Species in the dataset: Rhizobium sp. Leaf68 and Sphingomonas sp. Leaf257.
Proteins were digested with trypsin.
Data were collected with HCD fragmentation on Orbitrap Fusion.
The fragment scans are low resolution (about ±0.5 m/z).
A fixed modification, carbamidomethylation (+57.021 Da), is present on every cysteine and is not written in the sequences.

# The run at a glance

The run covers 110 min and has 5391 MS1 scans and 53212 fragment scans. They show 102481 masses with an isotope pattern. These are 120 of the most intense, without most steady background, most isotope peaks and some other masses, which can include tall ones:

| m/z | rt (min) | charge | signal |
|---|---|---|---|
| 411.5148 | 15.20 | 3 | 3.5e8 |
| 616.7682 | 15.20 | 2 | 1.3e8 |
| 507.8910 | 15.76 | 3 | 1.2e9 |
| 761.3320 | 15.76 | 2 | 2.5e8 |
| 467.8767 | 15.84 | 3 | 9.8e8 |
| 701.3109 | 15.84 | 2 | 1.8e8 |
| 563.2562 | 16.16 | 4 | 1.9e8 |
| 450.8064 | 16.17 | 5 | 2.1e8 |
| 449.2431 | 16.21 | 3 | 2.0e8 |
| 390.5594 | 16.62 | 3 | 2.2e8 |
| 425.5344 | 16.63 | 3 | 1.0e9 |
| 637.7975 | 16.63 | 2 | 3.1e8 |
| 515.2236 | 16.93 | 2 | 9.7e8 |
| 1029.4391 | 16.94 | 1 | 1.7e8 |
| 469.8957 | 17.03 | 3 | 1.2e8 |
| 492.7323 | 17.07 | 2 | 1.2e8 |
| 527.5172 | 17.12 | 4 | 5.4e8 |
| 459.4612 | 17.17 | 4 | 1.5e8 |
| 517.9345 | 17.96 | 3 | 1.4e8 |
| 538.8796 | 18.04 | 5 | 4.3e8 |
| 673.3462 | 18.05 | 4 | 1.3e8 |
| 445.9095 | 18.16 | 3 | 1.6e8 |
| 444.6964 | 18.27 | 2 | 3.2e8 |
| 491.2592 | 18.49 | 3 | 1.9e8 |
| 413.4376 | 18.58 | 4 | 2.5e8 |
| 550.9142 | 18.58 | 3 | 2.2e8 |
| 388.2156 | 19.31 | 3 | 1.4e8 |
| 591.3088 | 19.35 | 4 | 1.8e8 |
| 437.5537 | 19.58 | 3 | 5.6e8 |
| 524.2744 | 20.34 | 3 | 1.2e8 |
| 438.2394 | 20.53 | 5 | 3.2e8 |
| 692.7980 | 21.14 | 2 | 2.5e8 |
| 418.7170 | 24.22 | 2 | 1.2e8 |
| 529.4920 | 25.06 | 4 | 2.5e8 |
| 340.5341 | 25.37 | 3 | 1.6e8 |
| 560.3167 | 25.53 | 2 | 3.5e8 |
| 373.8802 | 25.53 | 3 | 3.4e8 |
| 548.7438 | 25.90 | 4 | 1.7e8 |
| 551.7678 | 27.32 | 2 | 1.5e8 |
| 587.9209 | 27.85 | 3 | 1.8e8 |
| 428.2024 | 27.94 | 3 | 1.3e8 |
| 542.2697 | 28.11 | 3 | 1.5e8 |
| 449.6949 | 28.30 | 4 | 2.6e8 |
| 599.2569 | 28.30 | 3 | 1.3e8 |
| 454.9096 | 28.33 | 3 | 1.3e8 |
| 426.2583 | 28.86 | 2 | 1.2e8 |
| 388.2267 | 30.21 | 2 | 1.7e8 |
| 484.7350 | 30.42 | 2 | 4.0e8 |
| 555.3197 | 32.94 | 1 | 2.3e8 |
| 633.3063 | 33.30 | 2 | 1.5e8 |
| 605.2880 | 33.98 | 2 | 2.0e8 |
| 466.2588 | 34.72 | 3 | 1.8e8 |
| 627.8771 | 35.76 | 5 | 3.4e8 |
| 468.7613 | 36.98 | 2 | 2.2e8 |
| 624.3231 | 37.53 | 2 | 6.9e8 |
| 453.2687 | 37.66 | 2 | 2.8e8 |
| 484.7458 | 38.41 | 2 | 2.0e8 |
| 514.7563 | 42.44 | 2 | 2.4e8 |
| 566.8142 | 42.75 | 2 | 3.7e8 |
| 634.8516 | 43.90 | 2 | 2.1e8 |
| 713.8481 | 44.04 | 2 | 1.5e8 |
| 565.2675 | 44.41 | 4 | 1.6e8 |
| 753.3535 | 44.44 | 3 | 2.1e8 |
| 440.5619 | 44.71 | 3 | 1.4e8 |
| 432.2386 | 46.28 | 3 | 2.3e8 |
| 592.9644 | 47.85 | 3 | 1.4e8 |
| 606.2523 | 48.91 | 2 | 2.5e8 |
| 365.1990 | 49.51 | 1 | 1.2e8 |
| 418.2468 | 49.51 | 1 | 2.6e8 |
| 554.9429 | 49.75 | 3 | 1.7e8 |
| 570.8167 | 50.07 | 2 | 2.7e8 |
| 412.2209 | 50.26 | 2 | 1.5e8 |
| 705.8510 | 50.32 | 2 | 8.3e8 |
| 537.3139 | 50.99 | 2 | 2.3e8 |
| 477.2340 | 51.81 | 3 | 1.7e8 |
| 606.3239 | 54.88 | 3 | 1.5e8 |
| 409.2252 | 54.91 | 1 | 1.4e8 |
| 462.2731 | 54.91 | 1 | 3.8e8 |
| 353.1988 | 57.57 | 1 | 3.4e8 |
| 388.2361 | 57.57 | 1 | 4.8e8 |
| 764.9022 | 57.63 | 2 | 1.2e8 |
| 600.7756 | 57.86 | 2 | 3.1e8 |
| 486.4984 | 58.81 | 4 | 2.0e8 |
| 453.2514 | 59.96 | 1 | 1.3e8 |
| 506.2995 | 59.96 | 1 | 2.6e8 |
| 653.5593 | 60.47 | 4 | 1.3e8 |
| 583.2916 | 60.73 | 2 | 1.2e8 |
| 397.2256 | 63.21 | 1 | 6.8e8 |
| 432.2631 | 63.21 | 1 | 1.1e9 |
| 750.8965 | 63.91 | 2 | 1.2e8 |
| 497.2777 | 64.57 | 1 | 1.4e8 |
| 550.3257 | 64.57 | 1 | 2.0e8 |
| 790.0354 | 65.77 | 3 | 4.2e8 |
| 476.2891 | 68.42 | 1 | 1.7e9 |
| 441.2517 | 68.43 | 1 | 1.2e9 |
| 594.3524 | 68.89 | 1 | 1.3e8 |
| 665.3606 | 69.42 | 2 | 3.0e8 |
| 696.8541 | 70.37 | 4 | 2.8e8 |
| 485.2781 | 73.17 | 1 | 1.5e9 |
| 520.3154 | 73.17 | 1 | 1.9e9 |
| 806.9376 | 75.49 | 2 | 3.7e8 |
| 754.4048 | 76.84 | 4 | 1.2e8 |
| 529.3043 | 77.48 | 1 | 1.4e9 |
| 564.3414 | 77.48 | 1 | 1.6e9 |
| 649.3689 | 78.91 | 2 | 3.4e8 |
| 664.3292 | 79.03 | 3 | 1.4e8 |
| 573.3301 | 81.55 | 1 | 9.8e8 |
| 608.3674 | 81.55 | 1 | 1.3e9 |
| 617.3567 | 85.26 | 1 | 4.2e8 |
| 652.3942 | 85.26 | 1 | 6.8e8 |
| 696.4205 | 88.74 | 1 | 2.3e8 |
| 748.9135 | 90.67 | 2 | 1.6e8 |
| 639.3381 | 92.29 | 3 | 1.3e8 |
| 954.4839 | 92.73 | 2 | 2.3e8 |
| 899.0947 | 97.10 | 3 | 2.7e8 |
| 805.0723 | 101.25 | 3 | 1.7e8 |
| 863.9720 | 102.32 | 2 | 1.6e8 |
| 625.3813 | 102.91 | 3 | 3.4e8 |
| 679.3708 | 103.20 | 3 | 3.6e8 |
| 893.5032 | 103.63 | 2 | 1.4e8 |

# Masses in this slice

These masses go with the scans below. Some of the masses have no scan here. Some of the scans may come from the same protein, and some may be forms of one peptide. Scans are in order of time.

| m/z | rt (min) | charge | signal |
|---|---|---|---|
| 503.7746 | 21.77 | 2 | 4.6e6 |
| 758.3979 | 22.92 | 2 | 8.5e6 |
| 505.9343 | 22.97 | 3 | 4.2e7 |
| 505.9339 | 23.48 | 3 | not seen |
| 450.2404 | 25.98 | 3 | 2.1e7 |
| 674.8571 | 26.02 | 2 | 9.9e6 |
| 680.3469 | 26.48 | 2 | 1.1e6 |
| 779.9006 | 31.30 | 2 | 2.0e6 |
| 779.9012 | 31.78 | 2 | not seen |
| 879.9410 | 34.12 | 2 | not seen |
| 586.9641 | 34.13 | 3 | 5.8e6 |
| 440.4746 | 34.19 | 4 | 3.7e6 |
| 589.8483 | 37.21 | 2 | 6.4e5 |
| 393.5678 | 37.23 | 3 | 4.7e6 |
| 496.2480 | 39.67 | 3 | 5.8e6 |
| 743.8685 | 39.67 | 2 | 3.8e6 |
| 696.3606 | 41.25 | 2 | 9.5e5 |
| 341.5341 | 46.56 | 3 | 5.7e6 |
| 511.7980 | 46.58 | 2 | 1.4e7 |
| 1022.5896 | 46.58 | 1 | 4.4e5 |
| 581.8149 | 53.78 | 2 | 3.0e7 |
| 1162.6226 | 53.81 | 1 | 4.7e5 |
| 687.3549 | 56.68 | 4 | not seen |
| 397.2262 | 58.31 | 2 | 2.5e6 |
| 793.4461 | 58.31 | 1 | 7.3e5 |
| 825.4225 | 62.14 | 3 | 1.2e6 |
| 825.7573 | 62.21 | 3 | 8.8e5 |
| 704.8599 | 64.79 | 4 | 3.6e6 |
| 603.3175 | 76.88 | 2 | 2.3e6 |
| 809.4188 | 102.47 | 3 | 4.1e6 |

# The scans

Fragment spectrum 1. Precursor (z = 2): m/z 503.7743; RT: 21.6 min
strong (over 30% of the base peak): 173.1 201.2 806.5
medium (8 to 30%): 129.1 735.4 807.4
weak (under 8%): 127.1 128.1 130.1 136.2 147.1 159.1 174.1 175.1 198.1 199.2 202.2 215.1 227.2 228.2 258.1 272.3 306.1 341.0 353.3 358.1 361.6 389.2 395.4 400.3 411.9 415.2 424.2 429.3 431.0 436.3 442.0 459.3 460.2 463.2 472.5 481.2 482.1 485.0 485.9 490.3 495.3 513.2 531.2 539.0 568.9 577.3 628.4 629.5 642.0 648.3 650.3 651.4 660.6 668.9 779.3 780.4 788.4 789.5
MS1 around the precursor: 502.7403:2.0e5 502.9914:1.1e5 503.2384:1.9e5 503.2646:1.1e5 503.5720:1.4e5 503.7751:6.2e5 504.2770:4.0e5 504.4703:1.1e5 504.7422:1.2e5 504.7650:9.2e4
What it could be:
1) TVASASTLEK [very strong]
From: Large ribosomal subunit protein uL18 (rplR, A0A147HZP9, Sphingomonas sanguinis)
Explained peaks: 173.1 a2, 806.5 y8, 201.2 b2, 735.4 y7, 807.4 y8 13C, 129.1 y1-H2O, 577.3 y5, 648.3 y6, 490.3 y4, 788.4 y8-H2O, 147.1 y1

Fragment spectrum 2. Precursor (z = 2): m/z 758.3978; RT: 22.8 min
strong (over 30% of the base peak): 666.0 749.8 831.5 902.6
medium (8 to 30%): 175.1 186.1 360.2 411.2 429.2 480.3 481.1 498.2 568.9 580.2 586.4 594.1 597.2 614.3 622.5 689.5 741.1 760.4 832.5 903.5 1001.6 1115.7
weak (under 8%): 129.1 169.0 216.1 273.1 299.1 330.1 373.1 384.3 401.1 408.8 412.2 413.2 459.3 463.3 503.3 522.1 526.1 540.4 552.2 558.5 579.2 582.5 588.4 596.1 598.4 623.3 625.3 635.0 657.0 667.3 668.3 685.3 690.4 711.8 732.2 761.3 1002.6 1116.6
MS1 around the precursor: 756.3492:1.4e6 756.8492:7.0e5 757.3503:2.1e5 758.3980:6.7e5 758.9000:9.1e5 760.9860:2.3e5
What it could be:
1) GQSGANVAAATEVGKR [very strong]
From: Large ribosomal subunit protein uL18 (rplR, A0A147HZP9, Sphingomonas sanguinis)
Explained peaks: 902.6 y9, 831.5 y8, 666.0 y14^2+, 749.8 p-H2O^2+, 760.4 y7, 689.5 y6, 903.5 y9 13C, 622.5 y13^2+, 832.5 y8 13C, 1115.7 y11, 1001.6 y10, 614.3 b7, 594.1 y12^2+, 186.1 b2, 597.2 b7-NH3, 175.1 y1, 498.2 b6-NH3, 360.2 y3, 586.4 a7, 588.4 y5, 459.3 y4, 558.5 y11^2+, 1002.6 y10 13C, 685.3 b8, 401.1 b5, 169.0 b2-NH3, 330.1 b4, 1116.6 y11 13C, 273.1 b3, 761.3 y7 13C, 690.4 y6 13C, 384.3 b5-NH3

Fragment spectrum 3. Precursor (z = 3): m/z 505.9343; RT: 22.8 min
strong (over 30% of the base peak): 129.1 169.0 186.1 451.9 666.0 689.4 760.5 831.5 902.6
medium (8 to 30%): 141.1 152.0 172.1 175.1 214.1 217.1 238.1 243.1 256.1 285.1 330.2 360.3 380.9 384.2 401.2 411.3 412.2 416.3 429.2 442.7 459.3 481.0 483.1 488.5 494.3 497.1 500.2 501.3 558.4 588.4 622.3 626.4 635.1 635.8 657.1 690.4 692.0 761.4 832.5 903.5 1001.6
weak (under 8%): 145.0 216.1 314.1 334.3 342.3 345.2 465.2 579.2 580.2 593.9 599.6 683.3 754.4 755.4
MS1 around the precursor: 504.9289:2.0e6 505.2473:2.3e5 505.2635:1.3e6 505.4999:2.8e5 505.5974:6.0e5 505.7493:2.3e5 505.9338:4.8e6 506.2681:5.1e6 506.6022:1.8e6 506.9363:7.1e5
Same neutral mass as scan 2, at another charge and at about the same time. The peaks in common include scan 2's y7, y8, y9, y10, y11^2+, y12^2+, y13^2+ and y14^2+.
What it could be:
1) GQSGANVAAATEVGKR [very strong]
From: Large ribosomal subunit protein uL18 (rplR, A0A147HZP9, Sphingomonas sanguinis)
Explained peaks: 902.6 y9, 186.1 b2, 831.5 y8, 760.5 y7, 666.0 y14^2+, 689.4 y6, 451.9 y9^2+, 459.3 y4, 903.5 y9 13C, 360.3 y3, 832.5 y8 13C, 500.2 p-H2O^3+, 330.2 b4, 588.4 y5, 622.3 y13^2+, 558.4 y11^2+, 175.1 y1, 657.1 y14-H2O^2+, 416.3 y8^2+, 384.2 b5-NH3, 1001.6 y10, 761.4 y7 13C, 401.2 b5, 256.1 b3-NH3, 380.9 y7^2+, 690.4 y6 13C, 593.9 y12^2+, 342.3 y3-H2O, 345.2 y6^2+, 334.3 b8-H2O^2+

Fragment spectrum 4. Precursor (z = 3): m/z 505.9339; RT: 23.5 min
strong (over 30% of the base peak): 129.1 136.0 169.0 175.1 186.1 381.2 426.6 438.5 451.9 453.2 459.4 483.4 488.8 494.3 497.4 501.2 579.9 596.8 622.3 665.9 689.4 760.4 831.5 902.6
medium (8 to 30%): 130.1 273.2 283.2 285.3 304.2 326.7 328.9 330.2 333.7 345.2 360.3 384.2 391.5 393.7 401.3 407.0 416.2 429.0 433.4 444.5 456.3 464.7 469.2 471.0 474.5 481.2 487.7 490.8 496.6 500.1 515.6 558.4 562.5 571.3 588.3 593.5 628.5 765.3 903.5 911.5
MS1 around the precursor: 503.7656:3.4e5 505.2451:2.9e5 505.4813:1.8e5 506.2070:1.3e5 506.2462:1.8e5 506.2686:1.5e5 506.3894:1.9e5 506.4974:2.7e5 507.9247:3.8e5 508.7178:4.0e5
Same neutral mass as scan 2, at another charge. Recurring here: that scan's y5, y6, y7, y8, y9, y11^2+, y13^2+ and y14^2+.
What it could be:
1) GQSGANVAAATEVGKR [very strong]
From: Large ribosomal subunit protein uL18 (rplR, A0A147HZP9, Sphingomonas sanguinis)
Explained peaks: 902.6 y9, 831.5 y8, 186.1 b2, 459.4 y4, 760.4 y7, 665.9 y14^2+, 451.9 y9^2+, 622.3 y13^2+, 689.4 y6, 175.1 y1, 501.2 y10^2+, 444.5 y14^3+, 416.2 y8^2+, 464.7 b11^2+, 330.2 b4, 500.1 p-H2O^3+, 384.2 b5-NH3, 360.3 y3, 401.3 b5, 903.5 y9 13C, 571.3 y5-NH3, 588.3 y5, 558.4 y11^2+, 273.2 b3

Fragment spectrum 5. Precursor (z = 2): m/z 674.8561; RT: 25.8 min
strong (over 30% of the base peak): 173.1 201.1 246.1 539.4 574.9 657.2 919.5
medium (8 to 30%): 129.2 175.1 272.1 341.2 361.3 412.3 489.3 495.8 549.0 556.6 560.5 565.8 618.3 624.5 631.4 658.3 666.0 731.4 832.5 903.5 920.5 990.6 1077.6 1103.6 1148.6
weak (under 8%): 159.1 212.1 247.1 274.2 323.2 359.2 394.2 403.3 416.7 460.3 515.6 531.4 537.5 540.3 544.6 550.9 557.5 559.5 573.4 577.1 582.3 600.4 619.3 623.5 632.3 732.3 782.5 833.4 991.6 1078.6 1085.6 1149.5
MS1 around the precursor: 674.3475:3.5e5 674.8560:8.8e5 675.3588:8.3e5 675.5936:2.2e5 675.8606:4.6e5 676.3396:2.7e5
Relative to scan 1, the neutral mass is about 342.16 Da heavier. The peaks in common include scan 1's b2. Moved by the same mass: scan 1's y1 to 489.3 (y4 here), y4 to 832.5 (y7 here), y5 to 919.5 (y8 here), y6 to 990.6 (y9 here), y7 to 1077.6 (y10 here).
What it could be:
1) TVASASTLEKDAR [very strong]
From: Large ribosomal subunit protein uL18 (rplR, A0A147HZP9, Sphingomonas sanguinis)
Explained peaks: 246.1 y2, 173.1 a2, 574.9 y11^2+, 201.1 b2, 919.5 y8, 539.4 y10^2+, 832.5 y7, 1077.6 y10, 990.6 y9, 618.3 y5 or b7, 1148.6 y11, 666.0 p-H2O^2+, 731.4 y6 or b8, 489.3 y4, 1103.6 b11, 272.1 b3, 565.8 y11-H2O^2+, 341.2 b4-H2O, 624.5 y12^2+, 920.5 y8 13C, 495.8 y9^2+, 175.1 y1, 412.3 b5-H2O, 361.3 y3, 460.3 y8^2+, 1149.5 y11 13C, 833.4 y7 13C, 1085.6 b11-H2O, 1078.6 y10 13C, 359.2 b4, 991.6 y9 13C, 416.7 y7^2+

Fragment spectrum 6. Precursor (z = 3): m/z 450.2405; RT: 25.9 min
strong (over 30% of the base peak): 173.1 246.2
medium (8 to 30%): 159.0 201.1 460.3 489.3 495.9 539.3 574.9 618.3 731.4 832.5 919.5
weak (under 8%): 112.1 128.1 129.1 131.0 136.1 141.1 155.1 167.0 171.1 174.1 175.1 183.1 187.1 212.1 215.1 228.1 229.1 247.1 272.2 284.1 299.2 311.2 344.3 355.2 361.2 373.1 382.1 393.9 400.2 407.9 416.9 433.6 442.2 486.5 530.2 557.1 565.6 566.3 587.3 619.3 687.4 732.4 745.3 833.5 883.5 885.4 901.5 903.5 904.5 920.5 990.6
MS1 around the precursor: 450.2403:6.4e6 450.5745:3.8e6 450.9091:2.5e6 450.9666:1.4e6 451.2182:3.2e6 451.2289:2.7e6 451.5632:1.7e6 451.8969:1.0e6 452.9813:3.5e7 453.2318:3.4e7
The same neutral mass as scan 5, in a different charge state and at about the same time. Recurring here: that scan's y4, y7, y8, y8^2+, y9, y9^2+, y10^2+ and y11^2+.
What it could be:
1) TVASASTLEKDAR [very strong]
From: Large ribosomal subunit protein uL18 (rplR, A0A147HZP9, Sphingomonas sanguinis)
Explained peaks: 173.1 a2, 246.2 y2, 574.9 y11^2+, 618.3 y5 or b7, 731.4 y6 or b8, 201.1 b2, 832.5 y7, 919.5 y8, 460.3 y8^2+, 539.3 y10^2+, 489.3 y4, 495.9 y9^2+, 175.1 y1, 361.2 y3, 920.5 y8 13C, 833.5 y7 13C, 990.6 y9, 272.2 b3, 229.1 y2-NH3, 901.5 y8-H2O

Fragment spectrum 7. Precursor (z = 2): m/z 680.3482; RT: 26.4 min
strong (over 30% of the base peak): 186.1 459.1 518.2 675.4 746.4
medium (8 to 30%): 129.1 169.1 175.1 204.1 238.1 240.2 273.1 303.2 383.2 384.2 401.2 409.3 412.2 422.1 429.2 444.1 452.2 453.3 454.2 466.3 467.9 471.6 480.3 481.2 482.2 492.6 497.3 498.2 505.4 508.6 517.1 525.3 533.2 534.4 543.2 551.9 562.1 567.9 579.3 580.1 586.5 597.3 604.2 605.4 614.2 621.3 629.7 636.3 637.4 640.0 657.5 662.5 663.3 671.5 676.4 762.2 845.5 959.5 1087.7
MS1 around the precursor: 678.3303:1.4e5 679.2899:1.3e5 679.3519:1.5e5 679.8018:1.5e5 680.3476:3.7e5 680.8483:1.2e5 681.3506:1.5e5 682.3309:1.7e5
Against scan 4, this peptide measures about 156.10 Da lighter. The peaks in common include that scan's b2, b3 and b5. Moved by the same mass: that scan's y3 to 204.1 (y2 here), y4 to 303.2 (y3 here), y6 to 533.2 (y5 here), y7 to 604.2 (y6 here), y8 to 675.4 (y7 here).
What it could be:
1) GQSGANVAAATEVGK [very strong]
From: Large ribosomal subunit protein uL18 (rplR, A0A147HZP9, Sphingomonas sanguinis)
Explained peaks: 746.4 y8, 186.1 b2, 675.4 y7, 169.1 b2-NH3, 604.2 y6, 959.5 y10, 129.1 y1-H2O, 845.5 y9, 498.2 b6-NH3, 204.1 y2, 303.2 y3, 533.2 y5, 1087.7 y12, 273.1 b3, 597.3 b7-NH3, 676.4 y7 13C, 401.2 b5, 480.3 y10^2+, 614.2 b7, 671.5 p-H2O^2+, 384.2 b5-NH3, 383.2 b5-H2O, 605.4 y6 13C

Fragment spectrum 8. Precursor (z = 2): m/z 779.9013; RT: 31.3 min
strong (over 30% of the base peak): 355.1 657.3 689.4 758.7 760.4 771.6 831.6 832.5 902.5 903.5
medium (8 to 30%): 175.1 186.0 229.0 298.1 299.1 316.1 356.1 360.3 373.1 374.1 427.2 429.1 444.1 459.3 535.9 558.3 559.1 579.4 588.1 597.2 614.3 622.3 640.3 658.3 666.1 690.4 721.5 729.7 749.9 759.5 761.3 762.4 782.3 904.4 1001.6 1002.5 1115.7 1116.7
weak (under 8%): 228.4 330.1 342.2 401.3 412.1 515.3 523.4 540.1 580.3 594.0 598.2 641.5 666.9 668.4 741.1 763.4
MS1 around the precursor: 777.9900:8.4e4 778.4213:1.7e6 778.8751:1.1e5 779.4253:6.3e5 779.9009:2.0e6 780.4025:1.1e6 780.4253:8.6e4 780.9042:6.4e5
Compared with scan 3, the neutral mass is about 43.01 Da heavier. Recurring here: scan 3's y6, y7, y8, y9, y10, y12^2+, y13^2+ and y14^2+. Moved by the same mass: scan 3's b2 to 229.0, b4 to 373.1, b5 to 444.1.
What it could be:
1) [Carbamyl]-GQSGANVAAATEVGKR [strong]
From: Large ribosomal subunit protein uL18 (rplR, A0A147HZP9, Sphingomonas sanguinis)
Explained peaks: 902.5 y9, 903.5 y9 13C, 355.1 b4-H2O, 657.3 b7, 831.6 y8, 689.4 y6, 760.4 y7, 666.1 y14^2+, 373.1 b4, 229.0 b2, 658.3 b7 13C, 558.3 b6, 761.3 y7 13C, 175.1 y1, 640.3 b7-NH3, 360.3 y3, 459.3 y4, 444.1 b5, 316.1 b3, 622.3 y13^2+, 1001.6 y10, 1115.7 y11, 374.1 b4 13C, 690.4 y6 13C, 298.1 b3-H2O, 427.2 b5-NH3, 782.3 b9-NH3, 540.1 b6-H2O, 342.2 y3-H2O, 594.0 y12^2+

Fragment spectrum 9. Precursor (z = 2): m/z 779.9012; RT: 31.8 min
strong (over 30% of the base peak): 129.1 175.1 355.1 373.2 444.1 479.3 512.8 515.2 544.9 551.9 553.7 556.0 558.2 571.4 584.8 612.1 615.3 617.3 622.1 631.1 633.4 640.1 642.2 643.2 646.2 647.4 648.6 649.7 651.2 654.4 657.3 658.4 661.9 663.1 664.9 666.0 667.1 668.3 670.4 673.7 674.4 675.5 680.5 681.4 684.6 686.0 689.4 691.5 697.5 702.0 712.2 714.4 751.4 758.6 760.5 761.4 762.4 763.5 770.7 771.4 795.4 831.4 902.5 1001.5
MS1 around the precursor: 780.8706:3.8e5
Same precursor as scan 8. Recurring here: that scan's b6, b7, y1, y6, y7, y8, y9 and y10.
What it could be:
1) [Carbamyl]-GQSGANVAAATEVGKR [strong]
From: Large ribosomal subunit protein uL18 (rplR, A0A147HZP9, Sphingomonas sanguinis)
Explained peaks: 902.5 y9, 657.3 b7, 770.7 p-H2O^2+, 760.5 y7, 689.4 y6, 831.4 y8, 175.1 y1, 444.1 b5, 558.2 b6, 355.1 b4-H2O, 1001.5 y10, 373.2 b4

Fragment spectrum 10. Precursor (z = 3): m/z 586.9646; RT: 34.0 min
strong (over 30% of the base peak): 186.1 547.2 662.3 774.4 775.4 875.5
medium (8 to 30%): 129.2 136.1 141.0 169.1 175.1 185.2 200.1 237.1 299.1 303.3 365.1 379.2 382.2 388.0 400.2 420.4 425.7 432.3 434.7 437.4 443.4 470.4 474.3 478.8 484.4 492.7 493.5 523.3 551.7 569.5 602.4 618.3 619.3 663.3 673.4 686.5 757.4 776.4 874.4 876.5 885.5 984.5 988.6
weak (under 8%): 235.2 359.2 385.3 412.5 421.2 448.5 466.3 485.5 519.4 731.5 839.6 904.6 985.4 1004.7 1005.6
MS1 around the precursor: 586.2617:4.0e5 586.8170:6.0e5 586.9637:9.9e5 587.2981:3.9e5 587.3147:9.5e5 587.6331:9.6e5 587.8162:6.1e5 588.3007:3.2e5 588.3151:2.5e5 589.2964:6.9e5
What it could be:
1) SGKHIYAQVIDDEAGR [very strong]
From: Large ribosomal subunit protein uL18 (rplR, A0A147HZP9, Sphingomonas sanguinis)
Explained peaks: 662.3 y6, 775.4 y7, 547.2 y5, 443.4 b8^2+ or b12^3+, 492.7 b9^2+ or y9-H2O^2+, 663.3 y6 13C, 432.3 y4, 874.4 y8, 776.4 y7 13C, 379.2 b7^2+, 885.5 b8, 523.3 b5, 757.4 b7, 984.5 b9, 175.1 y1, 136.1 Y immonium, 303.3 y3, 382.2 a4, 686.5 b6

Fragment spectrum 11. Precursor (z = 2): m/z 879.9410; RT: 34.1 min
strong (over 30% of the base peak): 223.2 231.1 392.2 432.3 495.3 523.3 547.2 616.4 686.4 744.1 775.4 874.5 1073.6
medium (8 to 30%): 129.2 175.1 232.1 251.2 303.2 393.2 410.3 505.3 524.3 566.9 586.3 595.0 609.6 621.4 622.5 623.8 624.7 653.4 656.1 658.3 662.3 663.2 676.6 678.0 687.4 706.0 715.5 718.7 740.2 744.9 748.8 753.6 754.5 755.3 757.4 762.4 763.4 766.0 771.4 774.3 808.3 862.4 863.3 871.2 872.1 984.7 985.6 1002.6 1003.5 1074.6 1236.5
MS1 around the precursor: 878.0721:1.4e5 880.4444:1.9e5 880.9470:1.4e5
The same neutral mass as scan 10, in a different charge state and at about the same time. The peaks in common include that scan's b9, y1, y3, y4, y5, y6, y7 and y8.
What it could be:
1) SGKHIYAQVIDDEAGR [very strong]
From: Large ribosomal subunit protein uL18 (rplR, A0A147HZP9, Sphingomonas sanguinis)
Explained peaks: 523.3 b5, 744.1 y13^2+, 392.2 b4-H2O, 547.2 y5, 775.4 y7, 432.3 y4, 495.3 a5, 1073.6 y10, 686.4 b6, 874.5 y8, 871.2 p-H2O^2+, 662.3 y6, 1074.6 y10 13C, 1002.6 y9, 524.3 b5 13C, 757.4 b7, 175.1 y1, 1236.5 y11, 505.3 b5-H2O, 658.3 a6, 984.7 b9, 410.3 b4, 1003.5 y9 13C, 303.2 y3, 663.2 y6 13C

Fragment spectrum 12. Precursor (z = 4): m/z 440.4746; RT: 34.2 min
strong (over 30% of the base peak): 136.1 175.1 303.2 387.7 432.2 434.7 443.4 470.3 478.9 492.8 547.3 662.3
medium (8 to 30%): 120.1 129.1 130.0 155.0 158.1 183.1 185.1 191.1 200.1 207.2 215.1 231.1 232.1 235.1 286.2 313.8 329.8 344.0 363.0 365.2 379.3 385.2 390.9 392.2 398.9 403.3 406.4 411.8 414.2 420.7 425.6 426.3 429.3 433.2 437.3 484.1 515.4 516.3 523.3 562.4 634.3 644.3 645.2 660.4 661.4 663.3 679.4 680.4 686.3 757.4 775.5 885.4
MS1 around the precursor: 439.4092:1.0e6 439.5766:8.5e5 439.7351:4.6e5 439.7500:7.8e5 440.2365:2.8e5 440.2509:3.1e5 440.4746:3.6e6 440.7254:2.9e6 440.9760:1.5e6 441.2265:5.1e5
Same neutral mass as scan 11, at another charge and at about the same time. Recurring here: that scan's b6, b7, y1, y3, y4, y5, y6 and y7.
What it could be:
1) SGKHIYAQVIDDEAGR [very strong]
From: Large ribosomal subunit protein uL18 (rplR, A0A147HZP9, Sphingomonas sanguinis)
Explained peaks: 662.3 y6, 303.2 y3, 432.2 y4, 547.3 y5, 443.4 b8^2+, 136.1 Y immonium, 175.1 y1, 492.8 b9^2+, 232.1 y2, 663.3 y6 13C, 379.3 b7^2+, 414.2 y4-H2O, 644.3 y6-H2O, 885.4 b8, 757.4 b7, 158.1 y1-NH3, 392.2 b4-H2O, 686.3 b6, 286.2 y3-NH3, 523.3 b5, 215.1 y2-NH3, 645.2 y6-H2O 13C, 775.5 y7, 433.2 y4 13C

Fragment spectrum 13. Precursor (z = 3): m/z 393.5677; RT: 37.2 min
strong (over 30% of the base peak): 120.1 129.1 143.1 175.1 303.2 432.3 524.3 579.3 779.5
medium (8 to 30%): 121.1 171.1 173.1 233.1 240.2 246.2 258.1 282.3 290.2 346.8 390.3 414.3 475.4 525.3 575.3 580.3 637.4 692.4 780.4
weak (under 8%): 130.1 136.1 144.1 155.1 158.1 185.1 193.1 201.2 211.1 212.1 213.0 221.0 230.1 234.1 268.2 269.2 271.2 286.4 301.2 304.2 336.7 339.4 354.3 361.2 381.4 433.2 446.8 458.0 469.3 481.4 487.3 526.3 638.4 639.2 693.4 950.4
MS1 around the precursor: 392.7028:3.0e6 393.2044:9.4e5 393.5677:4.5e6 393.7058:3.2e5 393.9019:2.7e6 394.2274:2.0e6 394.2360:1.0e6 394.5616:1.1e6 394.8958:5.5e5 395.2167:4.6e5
What it could be:
1) TKGLSLFEKR [very strong]
From: Large ribosomal subunit protein uL18 (rplR, A0A147HZP9, Sphingomonas sanguinis)
Explained peaks: 120.1 F immonium, 579.3 y4, 175.1 y1, 303.2 y2, 779.5 y6, 432.3 y3, 475.4 y8^2+, 290.2 y4^2+, 692.4 y5, 390.3 y6^2+, 580.3 y4 13C, 780.4 y6 13C, 414.3 y3-H2O, 346.8 y5^2+, 230.1 b2, 269.2 b3-H2O, 446.8 y7^2+, 158.1 y1-NH3, 433.2 y3 13C, 693.4 y5 13C, 212.1 b2-H2O, 487.3 b5, 469.3 b5-H2O

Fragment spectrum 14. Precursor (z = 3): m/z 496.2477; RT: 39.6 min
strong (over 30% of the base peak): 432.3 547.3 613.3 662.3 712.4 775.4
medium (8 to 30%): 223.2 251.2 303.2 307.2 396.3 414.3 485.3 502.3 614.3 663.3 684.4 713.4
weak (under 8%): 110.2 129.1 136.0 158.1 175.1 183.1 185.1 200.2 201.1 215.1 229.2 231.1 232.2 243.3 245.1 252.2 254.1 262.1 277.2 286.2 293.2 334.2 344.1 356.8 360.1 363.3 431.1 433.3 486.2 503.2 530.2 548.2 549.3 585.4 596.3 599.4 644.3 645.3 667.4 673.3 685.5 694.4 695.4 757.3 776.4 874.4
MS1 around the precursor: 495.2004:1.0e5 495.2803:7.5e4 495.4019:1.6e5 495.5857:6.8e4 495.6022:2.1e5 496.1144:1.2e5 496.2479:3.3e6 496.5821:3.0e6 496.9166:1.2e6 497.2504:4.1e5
Against scan 11, this peptide measures about 272.15 Da lighter. The peaks in common include scan 11's y1, y3, y4, y5, y6, y7 and y8. Shifted by that mass: scan 11's b5 to 251.2 (b2 here), b6 to 414.3 (b3 here), b7 to 485.3 (b4 here), b9 to 712.4 (b6 here).
What it could be:
1) HIYAQVIDDEAGR [very strong]
From: Large ribosomal subunit protein uL18 (rplR, A0A147HZP9, Sphingomonas sanguinis)
Explained peaks: 662.3 y6, 613.3 b5, 712.4 b6, 547.3 y5, 432.3 y4, 775.4 y7, 485.3 b4, 251.2 b2, 303.2 y3, 414.3 b3, 223.2 a2, 663.3 y6 13C, 684.4 a6, 307.2 b5^2+, 614.3 b5 13C, 713.4 b6 13C, 396.3 b3-H2O, 175.1 y1, 776.4 y7 13C, 874.4 y8, 548.2 y5 13C, 232.2 y2, 286.2 y3-NH3, 215.1 y2-NH3, 158.1 y1-NH3, 486.2 b4 13C, 530.2 y5-NH3, 136.0 Y immonium, 433.3 y4 13C, 596.3 b5-NH3, 356.8 b6^2+, 694.4 b6-H2O

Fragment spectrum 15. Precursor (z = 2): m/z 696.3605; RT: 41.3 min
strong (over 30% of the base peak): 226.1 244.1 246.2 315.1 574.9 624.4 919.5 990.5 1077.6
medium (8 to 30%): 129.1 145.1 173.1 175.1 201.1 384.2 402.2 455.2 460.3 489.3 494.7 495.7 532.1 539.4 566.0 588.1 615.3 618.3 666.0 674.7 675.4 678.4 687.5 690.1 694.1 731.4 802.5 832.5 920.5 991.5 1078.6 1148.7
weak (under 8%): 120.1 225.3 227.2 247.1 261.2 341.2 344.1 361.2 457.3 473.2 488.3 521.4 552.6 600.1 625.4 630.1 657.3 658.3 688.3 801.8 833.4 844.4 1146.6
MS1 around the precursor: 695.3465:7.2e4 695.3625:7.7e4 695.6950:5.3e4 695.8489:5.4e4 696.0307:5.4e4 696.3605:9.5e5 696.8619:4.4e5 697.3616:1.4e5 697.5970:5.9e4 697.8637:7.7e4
Compared with scan 6, the neutral mass is about 43.01 Da heavier. Recurring here: scan 6's y4, y7, y8, y8^2+, y9, y9^2+, y10^2+ and y11^2+. Moved by the same mass: scan 6's b2 to 244.1, b3 to 315.1.
What it could be:
1) [Carbamyl]-TVASASTLEKDAR [strong]
From: Large ribosomal subunit protein uL18 (rplR, A0A147HZP9, Sphingomonas sanguinis)
Explained peaks: 246.2 y2, 226.1 b2-H2O, 1077.6 y10, 919.5 y8, 315.1 b3, 574.9 y11^2+, 624.4 y12^2+, 244.1 b2, 990.5 y9, 832.5 y7, 384.2 b4-H2O, 687.5 p-H2O^2+, 539.4 y10^2+, 731.4 y6, 455.2 b5-H2O, 618.3 y5, 1078.6 y10 13C, 495.7 y9^2+, 920.5 y8 13C, 402.2 b4, 489.3 y4, 175.1 y1, 145.1 b1, 1148.7 y11, 460.3 y8^2+, 991.5 y9 13C, 615.3 y12-H2O^2+, 1146.6 b11, 833.4 y7 13C, 361.2 y3, 473.2 b5, 344.1 y3-NH3

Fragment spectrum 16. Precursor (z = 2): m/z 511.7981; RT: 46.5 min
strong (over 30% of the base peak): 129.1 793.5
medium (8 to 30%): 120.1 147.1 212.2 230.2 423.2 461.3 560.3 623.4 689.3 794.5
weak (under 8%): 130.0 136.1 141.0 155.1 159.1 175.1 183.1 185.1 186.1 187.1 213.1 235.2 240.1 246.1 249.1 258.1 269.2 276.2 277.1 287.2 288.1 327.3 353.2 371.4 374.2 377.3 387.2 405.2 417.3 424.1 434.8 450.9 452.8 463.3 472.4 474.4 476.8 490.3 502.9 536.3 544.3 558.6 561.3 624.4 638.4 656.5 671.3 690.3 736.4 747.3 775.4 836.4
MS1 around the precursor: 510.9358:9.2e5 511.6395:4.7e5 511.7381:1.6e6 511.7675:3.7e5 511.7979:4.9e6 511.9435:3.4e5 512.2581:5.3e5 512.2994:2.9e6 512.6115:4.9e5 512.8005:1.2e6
Relative to scan 13, this peptide measures about 156.10 Da lighter. Shared peaks include scan 13's b2. Shifted by that mass: that scan's y2 to 147.1 (y1 here), y3 to 276.2 (y2 here), y4 to 423.2 (y3 here), y5 to 536.3 (y4 here), y6 to 623.4 (y5 here).
What it could be:
1) TKGLSLFEK [very strong]
From: Large ribosomal subunit protein uL18 (rplR, A0A147HZP9, Sphingomonas sanguinis)
Explained peaks: 129.1 y1-H2O, 793.5 y7, 120.1 F immonium, 230.2 b2, 461.3 y8^2+, 794.5 y7 13C, 623.4 y5, 423.2 y3, 147.1 y1, 212.2 b2-H2O, 258.1 y2-H2O, 736.4 y6, 276.2 y2, 536.3 y4, 269.2 b3-H2O, 287.2 b3, 775.4 y7-H2O, 424.1 y3 13C, 624.4 y5 13C

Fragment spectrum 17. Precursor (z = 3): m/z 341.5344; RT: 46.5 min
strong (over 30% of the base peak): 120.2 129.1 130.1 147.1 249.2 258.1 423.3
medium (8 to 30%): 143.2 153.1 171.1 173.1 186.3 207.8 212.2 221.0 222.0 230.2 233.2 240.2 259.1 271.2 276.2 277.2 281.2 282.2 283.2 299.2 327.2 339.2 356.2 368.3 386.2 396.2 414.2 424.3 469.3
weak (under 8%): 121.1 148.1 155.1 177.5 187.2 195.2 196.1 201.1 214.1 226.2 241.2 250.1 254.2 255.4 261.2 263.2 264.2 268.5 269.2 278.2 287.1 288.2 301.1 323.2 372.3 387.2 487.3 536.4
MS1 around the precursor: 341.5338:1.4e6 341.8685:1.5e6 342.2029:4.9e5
Same neutral mass as scan 16, in a different charge state and at about the same time. Recurring here: scan 16's b2, b3, y1, y2, y3 and y4.
What it could be:
1) TKGLSLFEK [very strong]
From: Large ribosomal subunit protein uL18 (rplR, A0A147HZP9, Sphingomonas sanguinis)
Explained peaks: 120.2 F immonium, 129.1 y1-H2O, 147.1 y1, 423.3 y3, 276.2 y2, 424.3 y3 13C, 212.2 b2-H2O or y3^2+, 230.2 b2, 487.3 b5, 536.4 y4, 287.1 b3

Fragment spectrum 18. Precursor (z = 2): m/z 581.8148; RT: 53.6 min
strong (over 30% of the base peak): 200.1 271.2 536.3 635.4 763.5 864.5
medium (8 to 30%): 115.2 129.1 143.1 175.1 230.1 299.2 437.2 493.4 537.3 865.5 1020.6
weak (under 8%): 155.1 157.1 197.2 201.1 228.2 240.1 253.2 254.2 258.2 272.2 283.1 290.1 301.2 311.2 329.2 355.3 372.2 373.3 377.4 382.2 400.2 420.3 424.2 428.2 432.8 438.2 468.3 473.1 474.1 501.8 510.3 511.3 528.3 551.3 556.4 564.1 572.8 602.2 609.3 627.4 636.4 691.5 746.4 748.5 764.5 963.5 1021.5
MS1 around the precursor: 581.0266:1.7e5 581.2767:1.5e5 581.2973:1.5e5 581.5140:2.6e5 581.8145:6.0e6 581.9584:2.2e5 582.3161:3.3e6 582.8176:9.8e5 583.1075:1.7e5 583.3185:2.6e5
What it could be:
1) AAGVTQVVFDR [very strong]
From: Large ribosomal subunit protein uL18 (rplR, A0A147HZP9, Sphingomonas sanguinis)
Explained peaks: 864.5 y7, 536.3 y4, 271.2 a4, 635.4 y5, 200.1 b3, 763.5 y6, 437.2 y3, 865.5 y7 13C, 175.1 y1, 143.1 b2, 115.2 a2, 1020.6 y9, 299.2 b4, 537.3 y4 13C, 636.4 y5 13C, 746.4 y6-NH3, 432.8 y7^2+, 764.5 y6 13C, 400.2 b5, 572.8 p-H2O^2+, 157.1 y1-H2O, 290.1 y2, 528.3 b6, 1021.5 y9 13C, 510.3 b6-H2O, 372.2 a5, 438.2 y3 13C, 963.5 y8, 420.3 y3-NH3, 627.4 b7, 609.3 b7-H2O

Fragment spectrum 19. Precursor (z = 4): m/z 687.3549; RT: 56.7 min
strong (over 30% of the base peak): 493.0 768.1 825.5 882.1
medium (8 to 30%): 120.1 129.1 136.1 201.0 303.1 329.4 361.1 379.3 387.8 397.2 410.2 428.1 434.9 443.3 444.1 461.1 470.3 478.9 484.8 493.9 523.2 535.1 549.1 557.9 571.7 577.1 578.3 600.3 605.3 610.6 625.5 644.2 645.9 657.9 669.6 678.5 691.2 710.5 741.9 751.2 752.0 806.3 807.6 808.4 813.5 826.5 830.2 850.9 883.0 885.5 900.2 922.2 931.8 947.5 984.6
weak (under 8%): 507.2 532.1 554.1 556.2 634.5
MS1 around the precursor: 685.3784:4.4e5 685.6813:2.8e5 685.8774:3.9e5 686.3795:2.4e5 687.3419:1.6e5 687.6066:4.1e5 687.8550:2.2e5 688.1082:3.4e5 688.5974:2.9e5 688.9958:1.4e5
Compared with scan 10, the neutral mass is about 987.52 Da heavier. Recurring here: scan 10's b7^2+, b8 and b9.
What it could be:
1) SGKHIYAQVIDDEAGRTVASASTLEK [very strong]
From: Large ribosomal subunit protein uL18 (rplR, A0A147HZP9, Sphingomonas sanguinis)
Explained peaks: 825.5 y16^2+, 882.1 y17^2+, 768.1 y15^2+, 493.0 b9^2+, 931.8 y18^2+, 645.9 y13^2+, 710.5 y14^2+, 443.3 b8^2+, 129.1 y1-H2O, 806.3 y8, 885.5 b8, 379.3 b7^2+, 136.1 Y immonium, 984.6 b9, 410.2 b4

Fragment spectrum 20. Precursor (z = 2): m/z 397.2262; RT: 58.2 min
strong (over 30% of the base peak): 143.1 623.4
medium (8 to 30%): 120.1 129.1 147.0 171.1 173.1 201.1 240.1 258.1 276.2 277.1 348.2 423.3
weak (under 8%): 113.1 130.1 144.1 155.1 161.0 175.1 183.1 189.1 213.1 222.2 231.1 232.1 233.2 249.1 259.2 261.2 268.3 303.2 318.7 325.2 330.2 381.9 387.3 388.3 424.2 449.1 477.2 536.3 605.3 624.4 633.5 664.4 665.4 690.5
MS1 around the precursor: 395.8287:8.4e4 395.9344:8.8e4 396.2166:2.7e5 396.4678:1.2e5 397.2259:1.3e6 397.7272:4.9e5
Relative to scan 17, this peptide measures about 229.14 Da lighter. Recurring here: that scan's y1, y2, y3 and y4. Shifted by that mass: that scan's b5 to 258.1 (b3 here).
What it could be:
1) GLSLFEK [strong]
From: Large ribosomal subunit protein uL18 (rplR, A0A147HZP9, Sphingomonas sanguinis)
Explained peaks: 143.1 a2, 623.4 y5, 423.3 y3, 258.1 b3, 120.1 F immonium, 147.0 y1, 171.1 b2, 276.2 y2, 129.1 y1-H2O, 240.1 b3-H2O, 536.3 y4, 624.4 y5 13C, 424.2 y3 13C, 605.3 y5-H2O

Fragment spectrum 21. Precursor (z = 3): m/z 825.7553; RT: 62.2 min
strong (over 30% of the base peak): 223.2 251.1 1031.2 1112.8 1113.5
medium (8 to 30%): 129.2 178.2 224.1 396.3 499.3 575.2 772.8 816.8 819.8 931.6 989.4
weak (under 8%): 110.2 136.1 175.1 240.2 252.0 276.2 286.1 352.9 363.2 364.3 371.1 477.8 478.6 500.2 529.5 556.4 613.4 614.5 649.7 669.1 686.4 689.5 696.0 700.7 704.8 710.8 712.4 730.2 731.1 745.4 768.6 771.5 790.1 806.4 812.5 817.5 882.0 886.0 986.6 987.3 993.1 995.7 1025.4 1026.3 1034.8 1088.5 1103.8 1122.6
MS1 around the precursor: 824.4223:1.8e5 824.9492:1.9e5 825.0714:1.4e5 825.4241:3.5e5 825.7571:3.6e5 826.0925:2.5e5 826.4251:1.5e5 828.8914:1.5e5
What it could be:
1) HIYAQVIDDEAGRTVASASTLEK picked at isotope +1 [moderate]
From: Large ribosomal subunit protein uL18 (rplR, A0A147HZP9, Sphingomonas sanguinis), if the peptide is right
Explained peaks: 1112.8 y21^2+, 223.2 a2, 251.1 b2, 1031.2 y20^2+, 819.8 p-H2O^3+, 931.6 y18^2+, 816.8 y16-H2O^2+ or y16-NH3^2+, 129.2 y1-H2O, 396.3 b3-H2O, 989.4 y10-NH3, 712.4 b6, 995.7 y19^2+, 882.0 y17^2+, 613.4 b5, 993.1 b19^2+, 806.4 y8, 136.1 Y immonium, 276.2 y2

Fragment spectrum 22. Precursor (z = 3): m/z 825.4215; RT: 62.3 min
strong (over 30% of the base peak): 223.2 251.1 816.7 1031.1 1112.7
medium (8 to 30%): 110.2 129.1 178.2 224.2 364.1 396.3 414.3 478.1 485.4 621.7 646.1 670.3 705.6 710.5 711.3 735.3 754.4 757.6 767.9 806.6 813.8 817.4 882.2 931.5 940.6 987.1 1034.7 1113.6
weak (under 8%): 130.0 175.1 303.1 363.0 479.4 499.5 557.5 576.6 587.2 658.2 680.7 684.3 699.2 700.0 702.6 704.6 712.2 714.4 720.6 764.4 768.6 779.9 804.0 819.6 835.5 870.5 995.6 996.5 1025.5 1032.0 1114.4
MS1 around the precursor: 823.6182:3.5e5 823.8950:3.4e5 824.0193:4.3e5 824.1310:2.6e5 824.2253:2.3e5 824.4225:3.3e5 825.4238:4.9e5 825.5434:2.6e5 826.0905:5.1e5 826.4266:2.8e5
Relative to scan 19, this peptide measures about 272.15 Da lighter. Shared peaks include scan 19's y8, y13^2+, y14^2+, y15^2+, y17^2+ and y18^2+.
What it could be:
1) HIYAQVIDDEAGRTVASASTLEK [strong]
From: Large ribosomal subunit protein uL18 (rplR, A0A147HZP9, Sphingomonas sanguinis)
Explained peaks: 1112.7 y21^2+, 223.2 a2, 251.1 b2, 1031.1 y20^2+, 816.7 y16-H2O^2+, 110.2 H immonium, 396.3 b3-H2O, 129.1 y1-H2O, 710.5 y14^2+, 882.2 y17^2+, 767.9 y15^2+, 931.5 y18^2+, 485.4 b4, 735.3 y7 or b13^2+, 646.1 y13^2+, 414.3 b3, 1034.7 b20-H2O^2+, 940.6 b8, 806.6 y8, 621.7 y18^3+, 995.6 y19^2+, 819.6 p-H2O^3+, 870.5 b16^2+, 779.9 y22^3+

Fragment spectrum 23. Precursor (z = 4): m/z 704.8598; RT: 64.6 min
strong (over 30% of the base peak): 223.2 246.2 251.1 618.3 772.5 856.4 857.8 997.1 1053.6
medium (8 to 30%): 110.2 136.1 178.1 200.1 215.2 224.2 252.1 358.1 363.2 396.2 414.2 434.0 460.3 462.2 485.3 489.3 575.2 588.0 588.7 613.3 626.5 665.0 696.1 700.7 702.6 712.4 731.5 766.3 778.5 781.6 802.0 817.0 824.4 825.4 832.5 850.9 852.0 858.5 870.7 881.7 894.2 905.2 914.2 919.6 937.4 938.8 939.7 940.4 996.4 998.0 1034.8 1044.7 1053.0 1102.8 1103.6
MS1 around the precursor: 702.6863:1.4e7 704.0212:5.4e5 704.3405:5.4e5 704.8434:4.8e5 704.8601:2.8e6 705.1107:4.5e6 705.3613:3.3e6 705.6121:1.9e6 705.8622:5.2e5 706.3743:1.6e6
Against scan 22, this peptide measures about 342.17 Da heavier. Shared peaks include scan 22's b2, b3, b4 and b16^2+. Moved by the same mass, divided by the ion's charge: scan 22's y13^2+ to 817.0 (y16^2+ here), y17^2+ to 1053.0 (y20^2+ here), y18^2+ to 1102.8 (y21^2+ here), y22^3+ to 894.2 (y25^3+ here).
What it could be:
1) HIYAQVIDDEAGRTVASASTLEKDAR [very strong]
From: Large ribosomal subunit protein uL18 (rplR, A0A147HZP9, Sphingomonas sanguinis)
Explained peaks: 246.2 y2, 856.4 y24^3+, 251.1 b2, 223.2 a2, 857.8 b24^3+, 618.3 y5, 700.7 p-H2O^4+, 1053.0 y20^2+, 996.4 y19^2+, 1102.8 y21^2+, 613.3 b5, 712.4 b6, 396.2 b3-H2O, 881.7 y17^2+ or b25^3+, 817.0 y16^2+, 832.5 y7, 489.3 y4, 781.6 y15^2+, 919.6 y8, 136.1 Y immonium, 870.7 b16^2+, 731.5 y6, 460.3 y8^2+, 414.2 b3, 894.2 y25^3+, 914.2 b17^2+, 485.3 b4

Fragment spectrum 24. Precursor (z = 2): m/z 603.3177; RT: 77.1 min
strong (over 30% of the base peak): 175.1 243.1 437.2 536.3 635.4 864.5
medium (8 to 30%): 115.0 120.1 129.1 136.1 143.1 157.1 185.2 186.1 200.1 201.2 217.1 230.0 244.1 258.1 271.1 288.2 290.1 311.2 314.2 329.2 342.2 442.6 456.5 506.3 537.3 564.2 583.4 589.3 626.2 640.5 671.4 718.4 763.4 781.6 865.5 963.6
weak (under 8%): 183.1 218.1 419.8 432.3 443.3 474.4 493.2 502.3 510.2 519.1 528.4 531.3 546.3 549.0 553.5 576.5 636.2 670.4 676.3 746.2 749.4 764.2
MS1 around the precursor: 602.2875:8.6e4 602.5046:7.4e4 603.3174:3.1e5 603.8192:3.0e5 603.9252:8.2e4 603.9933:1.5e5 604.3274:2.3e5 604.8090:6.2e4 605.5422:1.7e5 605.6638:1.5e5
Compared with scan 18, this peptide measures about 43.01 Da heavier. Shared peaks include that scan's y1, y2, y3, y4, y5, y6, y7 and y8. Moved by the same mass: scan 18's b2 to 186.1, b3 to 243.1, b4 to 342.2, b5 to 443.3, b7 to 670.4.
What it could be:
1) [Carbamyl]-AAGVTQVVFDR [strong]
From: Large ribosomal subunit protein uL18 (rplR, A0A147HZP9, Sphingomonas sanguinis)
Explained peaks: 864.5 y7, 243.1 b3, 437.2 y3, 635.4 y5, 175.1 y1, 536.3 y4, 763.4 y6, 186.1 b2, 342.2 b4, 115.0 b1, 865.5 y7 13C, 120.1 F immonium, 157.1 y1-H2O, 314.2 a4, 290.1 y2, 963.6 y8, 764.2 y6 13C, 443.3 b5, 670.4 b7, 546.3 y10^2+, 636.2 y5 13C

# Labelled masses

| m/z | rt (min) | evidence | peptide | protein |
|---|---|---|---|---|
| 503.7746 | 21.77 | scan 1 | TVASASTLEK | rplR |
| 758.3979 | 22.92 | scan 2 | GQSGANVAAATEVGKR | rplR |
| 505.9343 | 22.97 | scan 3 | GQSGANVAAATEVGKR | rplR |
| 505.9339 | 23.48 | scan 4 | GQSGANVAAATEVGKR | rplR |
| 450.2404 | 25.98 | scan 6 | TVASASTLEKDAR | rplR |
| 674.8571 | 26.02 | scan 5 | TVASASTLEKDAR | rplR |
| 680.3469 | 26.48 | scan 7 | GQSGANVAAATEVGK | rplR |
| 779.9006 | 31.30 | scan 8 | [Carbamyl]-GQSGANVAAATEVGKR | rplR |
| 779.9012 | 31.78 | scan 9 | [Carbamyl]-GQSGANVAAATEVGKR | rplR |
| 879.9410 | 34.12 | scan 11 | SGKHIYAQVIDDEAGR | rplR |
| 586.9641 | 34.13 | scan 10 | SGKHIYAQVIDDEAGR | rplR |
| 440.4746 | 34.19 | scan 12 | SGKHIYAQVIDDEAGR | rplR |
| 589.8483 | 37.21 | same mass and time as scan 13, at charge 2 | TKGLSLFEKR | rplR |
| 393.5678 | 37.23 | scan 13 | TKGLSLFEKR | rplR |
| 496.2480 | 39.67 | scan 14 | HIYAQVIDDEAGR | rplR |
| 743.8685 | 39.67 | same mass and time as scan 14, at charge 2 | HIYAQVIDDEAGR | rplR |
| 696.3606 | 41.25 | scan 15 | [Carbamyl]-TVASASTLEKDAR | rplR |
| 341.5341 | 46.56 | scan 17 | TKGLSLFEK | rplR |
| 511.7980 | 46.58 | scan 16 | TKGLSLFEK | rplR |
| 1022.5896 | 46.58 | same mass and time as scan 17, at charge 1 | TKGLSLFEK | rplR |
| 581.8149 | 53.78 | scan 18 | AAGVTQVVFDR | rplR |
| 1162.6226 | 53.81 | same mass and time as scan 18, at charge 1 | AAGVTQVVFDR | rplR |
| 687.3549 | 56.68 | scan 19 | SGKHIYAQVIDDEAGRTVASASTLEK | rplR |
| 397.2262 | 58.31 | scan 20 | GLSLFEK | rplR |
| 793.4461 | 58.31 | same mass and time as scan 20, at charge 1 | GLSLFEK | rplR |
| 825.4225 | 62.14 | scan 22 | HIYAQVIDDEAGRTVASASTLEK | rplR |
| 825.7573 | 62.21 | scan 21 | HIYAQVIDDEAGRTVASASTLEK picked at isotope +1 (uncertain) | rplR, if the peptide is right |
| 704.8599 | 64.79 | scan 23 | HIYAQVIDDEAGRTVASASTLEKDAR | rplR |
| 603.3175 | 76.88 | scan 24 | [Carbamyl]-AAGVTQVVFDR | rplR |
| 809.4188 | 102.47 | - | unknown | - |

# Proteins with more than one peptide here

- Scans 1, 2, 3, 4, 5, 6, 7, 8, 9, 10, 11, 12, 13, 14, 15, 16, 17, 18, 19, 20, 22, 23 and 24: 13 peptides of Large ribosomal subunit protein uL18 (rplR, A0A147HZP9, Sphingomonas sanguinis). These scans cover residues 2-11, 34-78 and 85-95 of its 118 residues. Scan 21 may belong here too.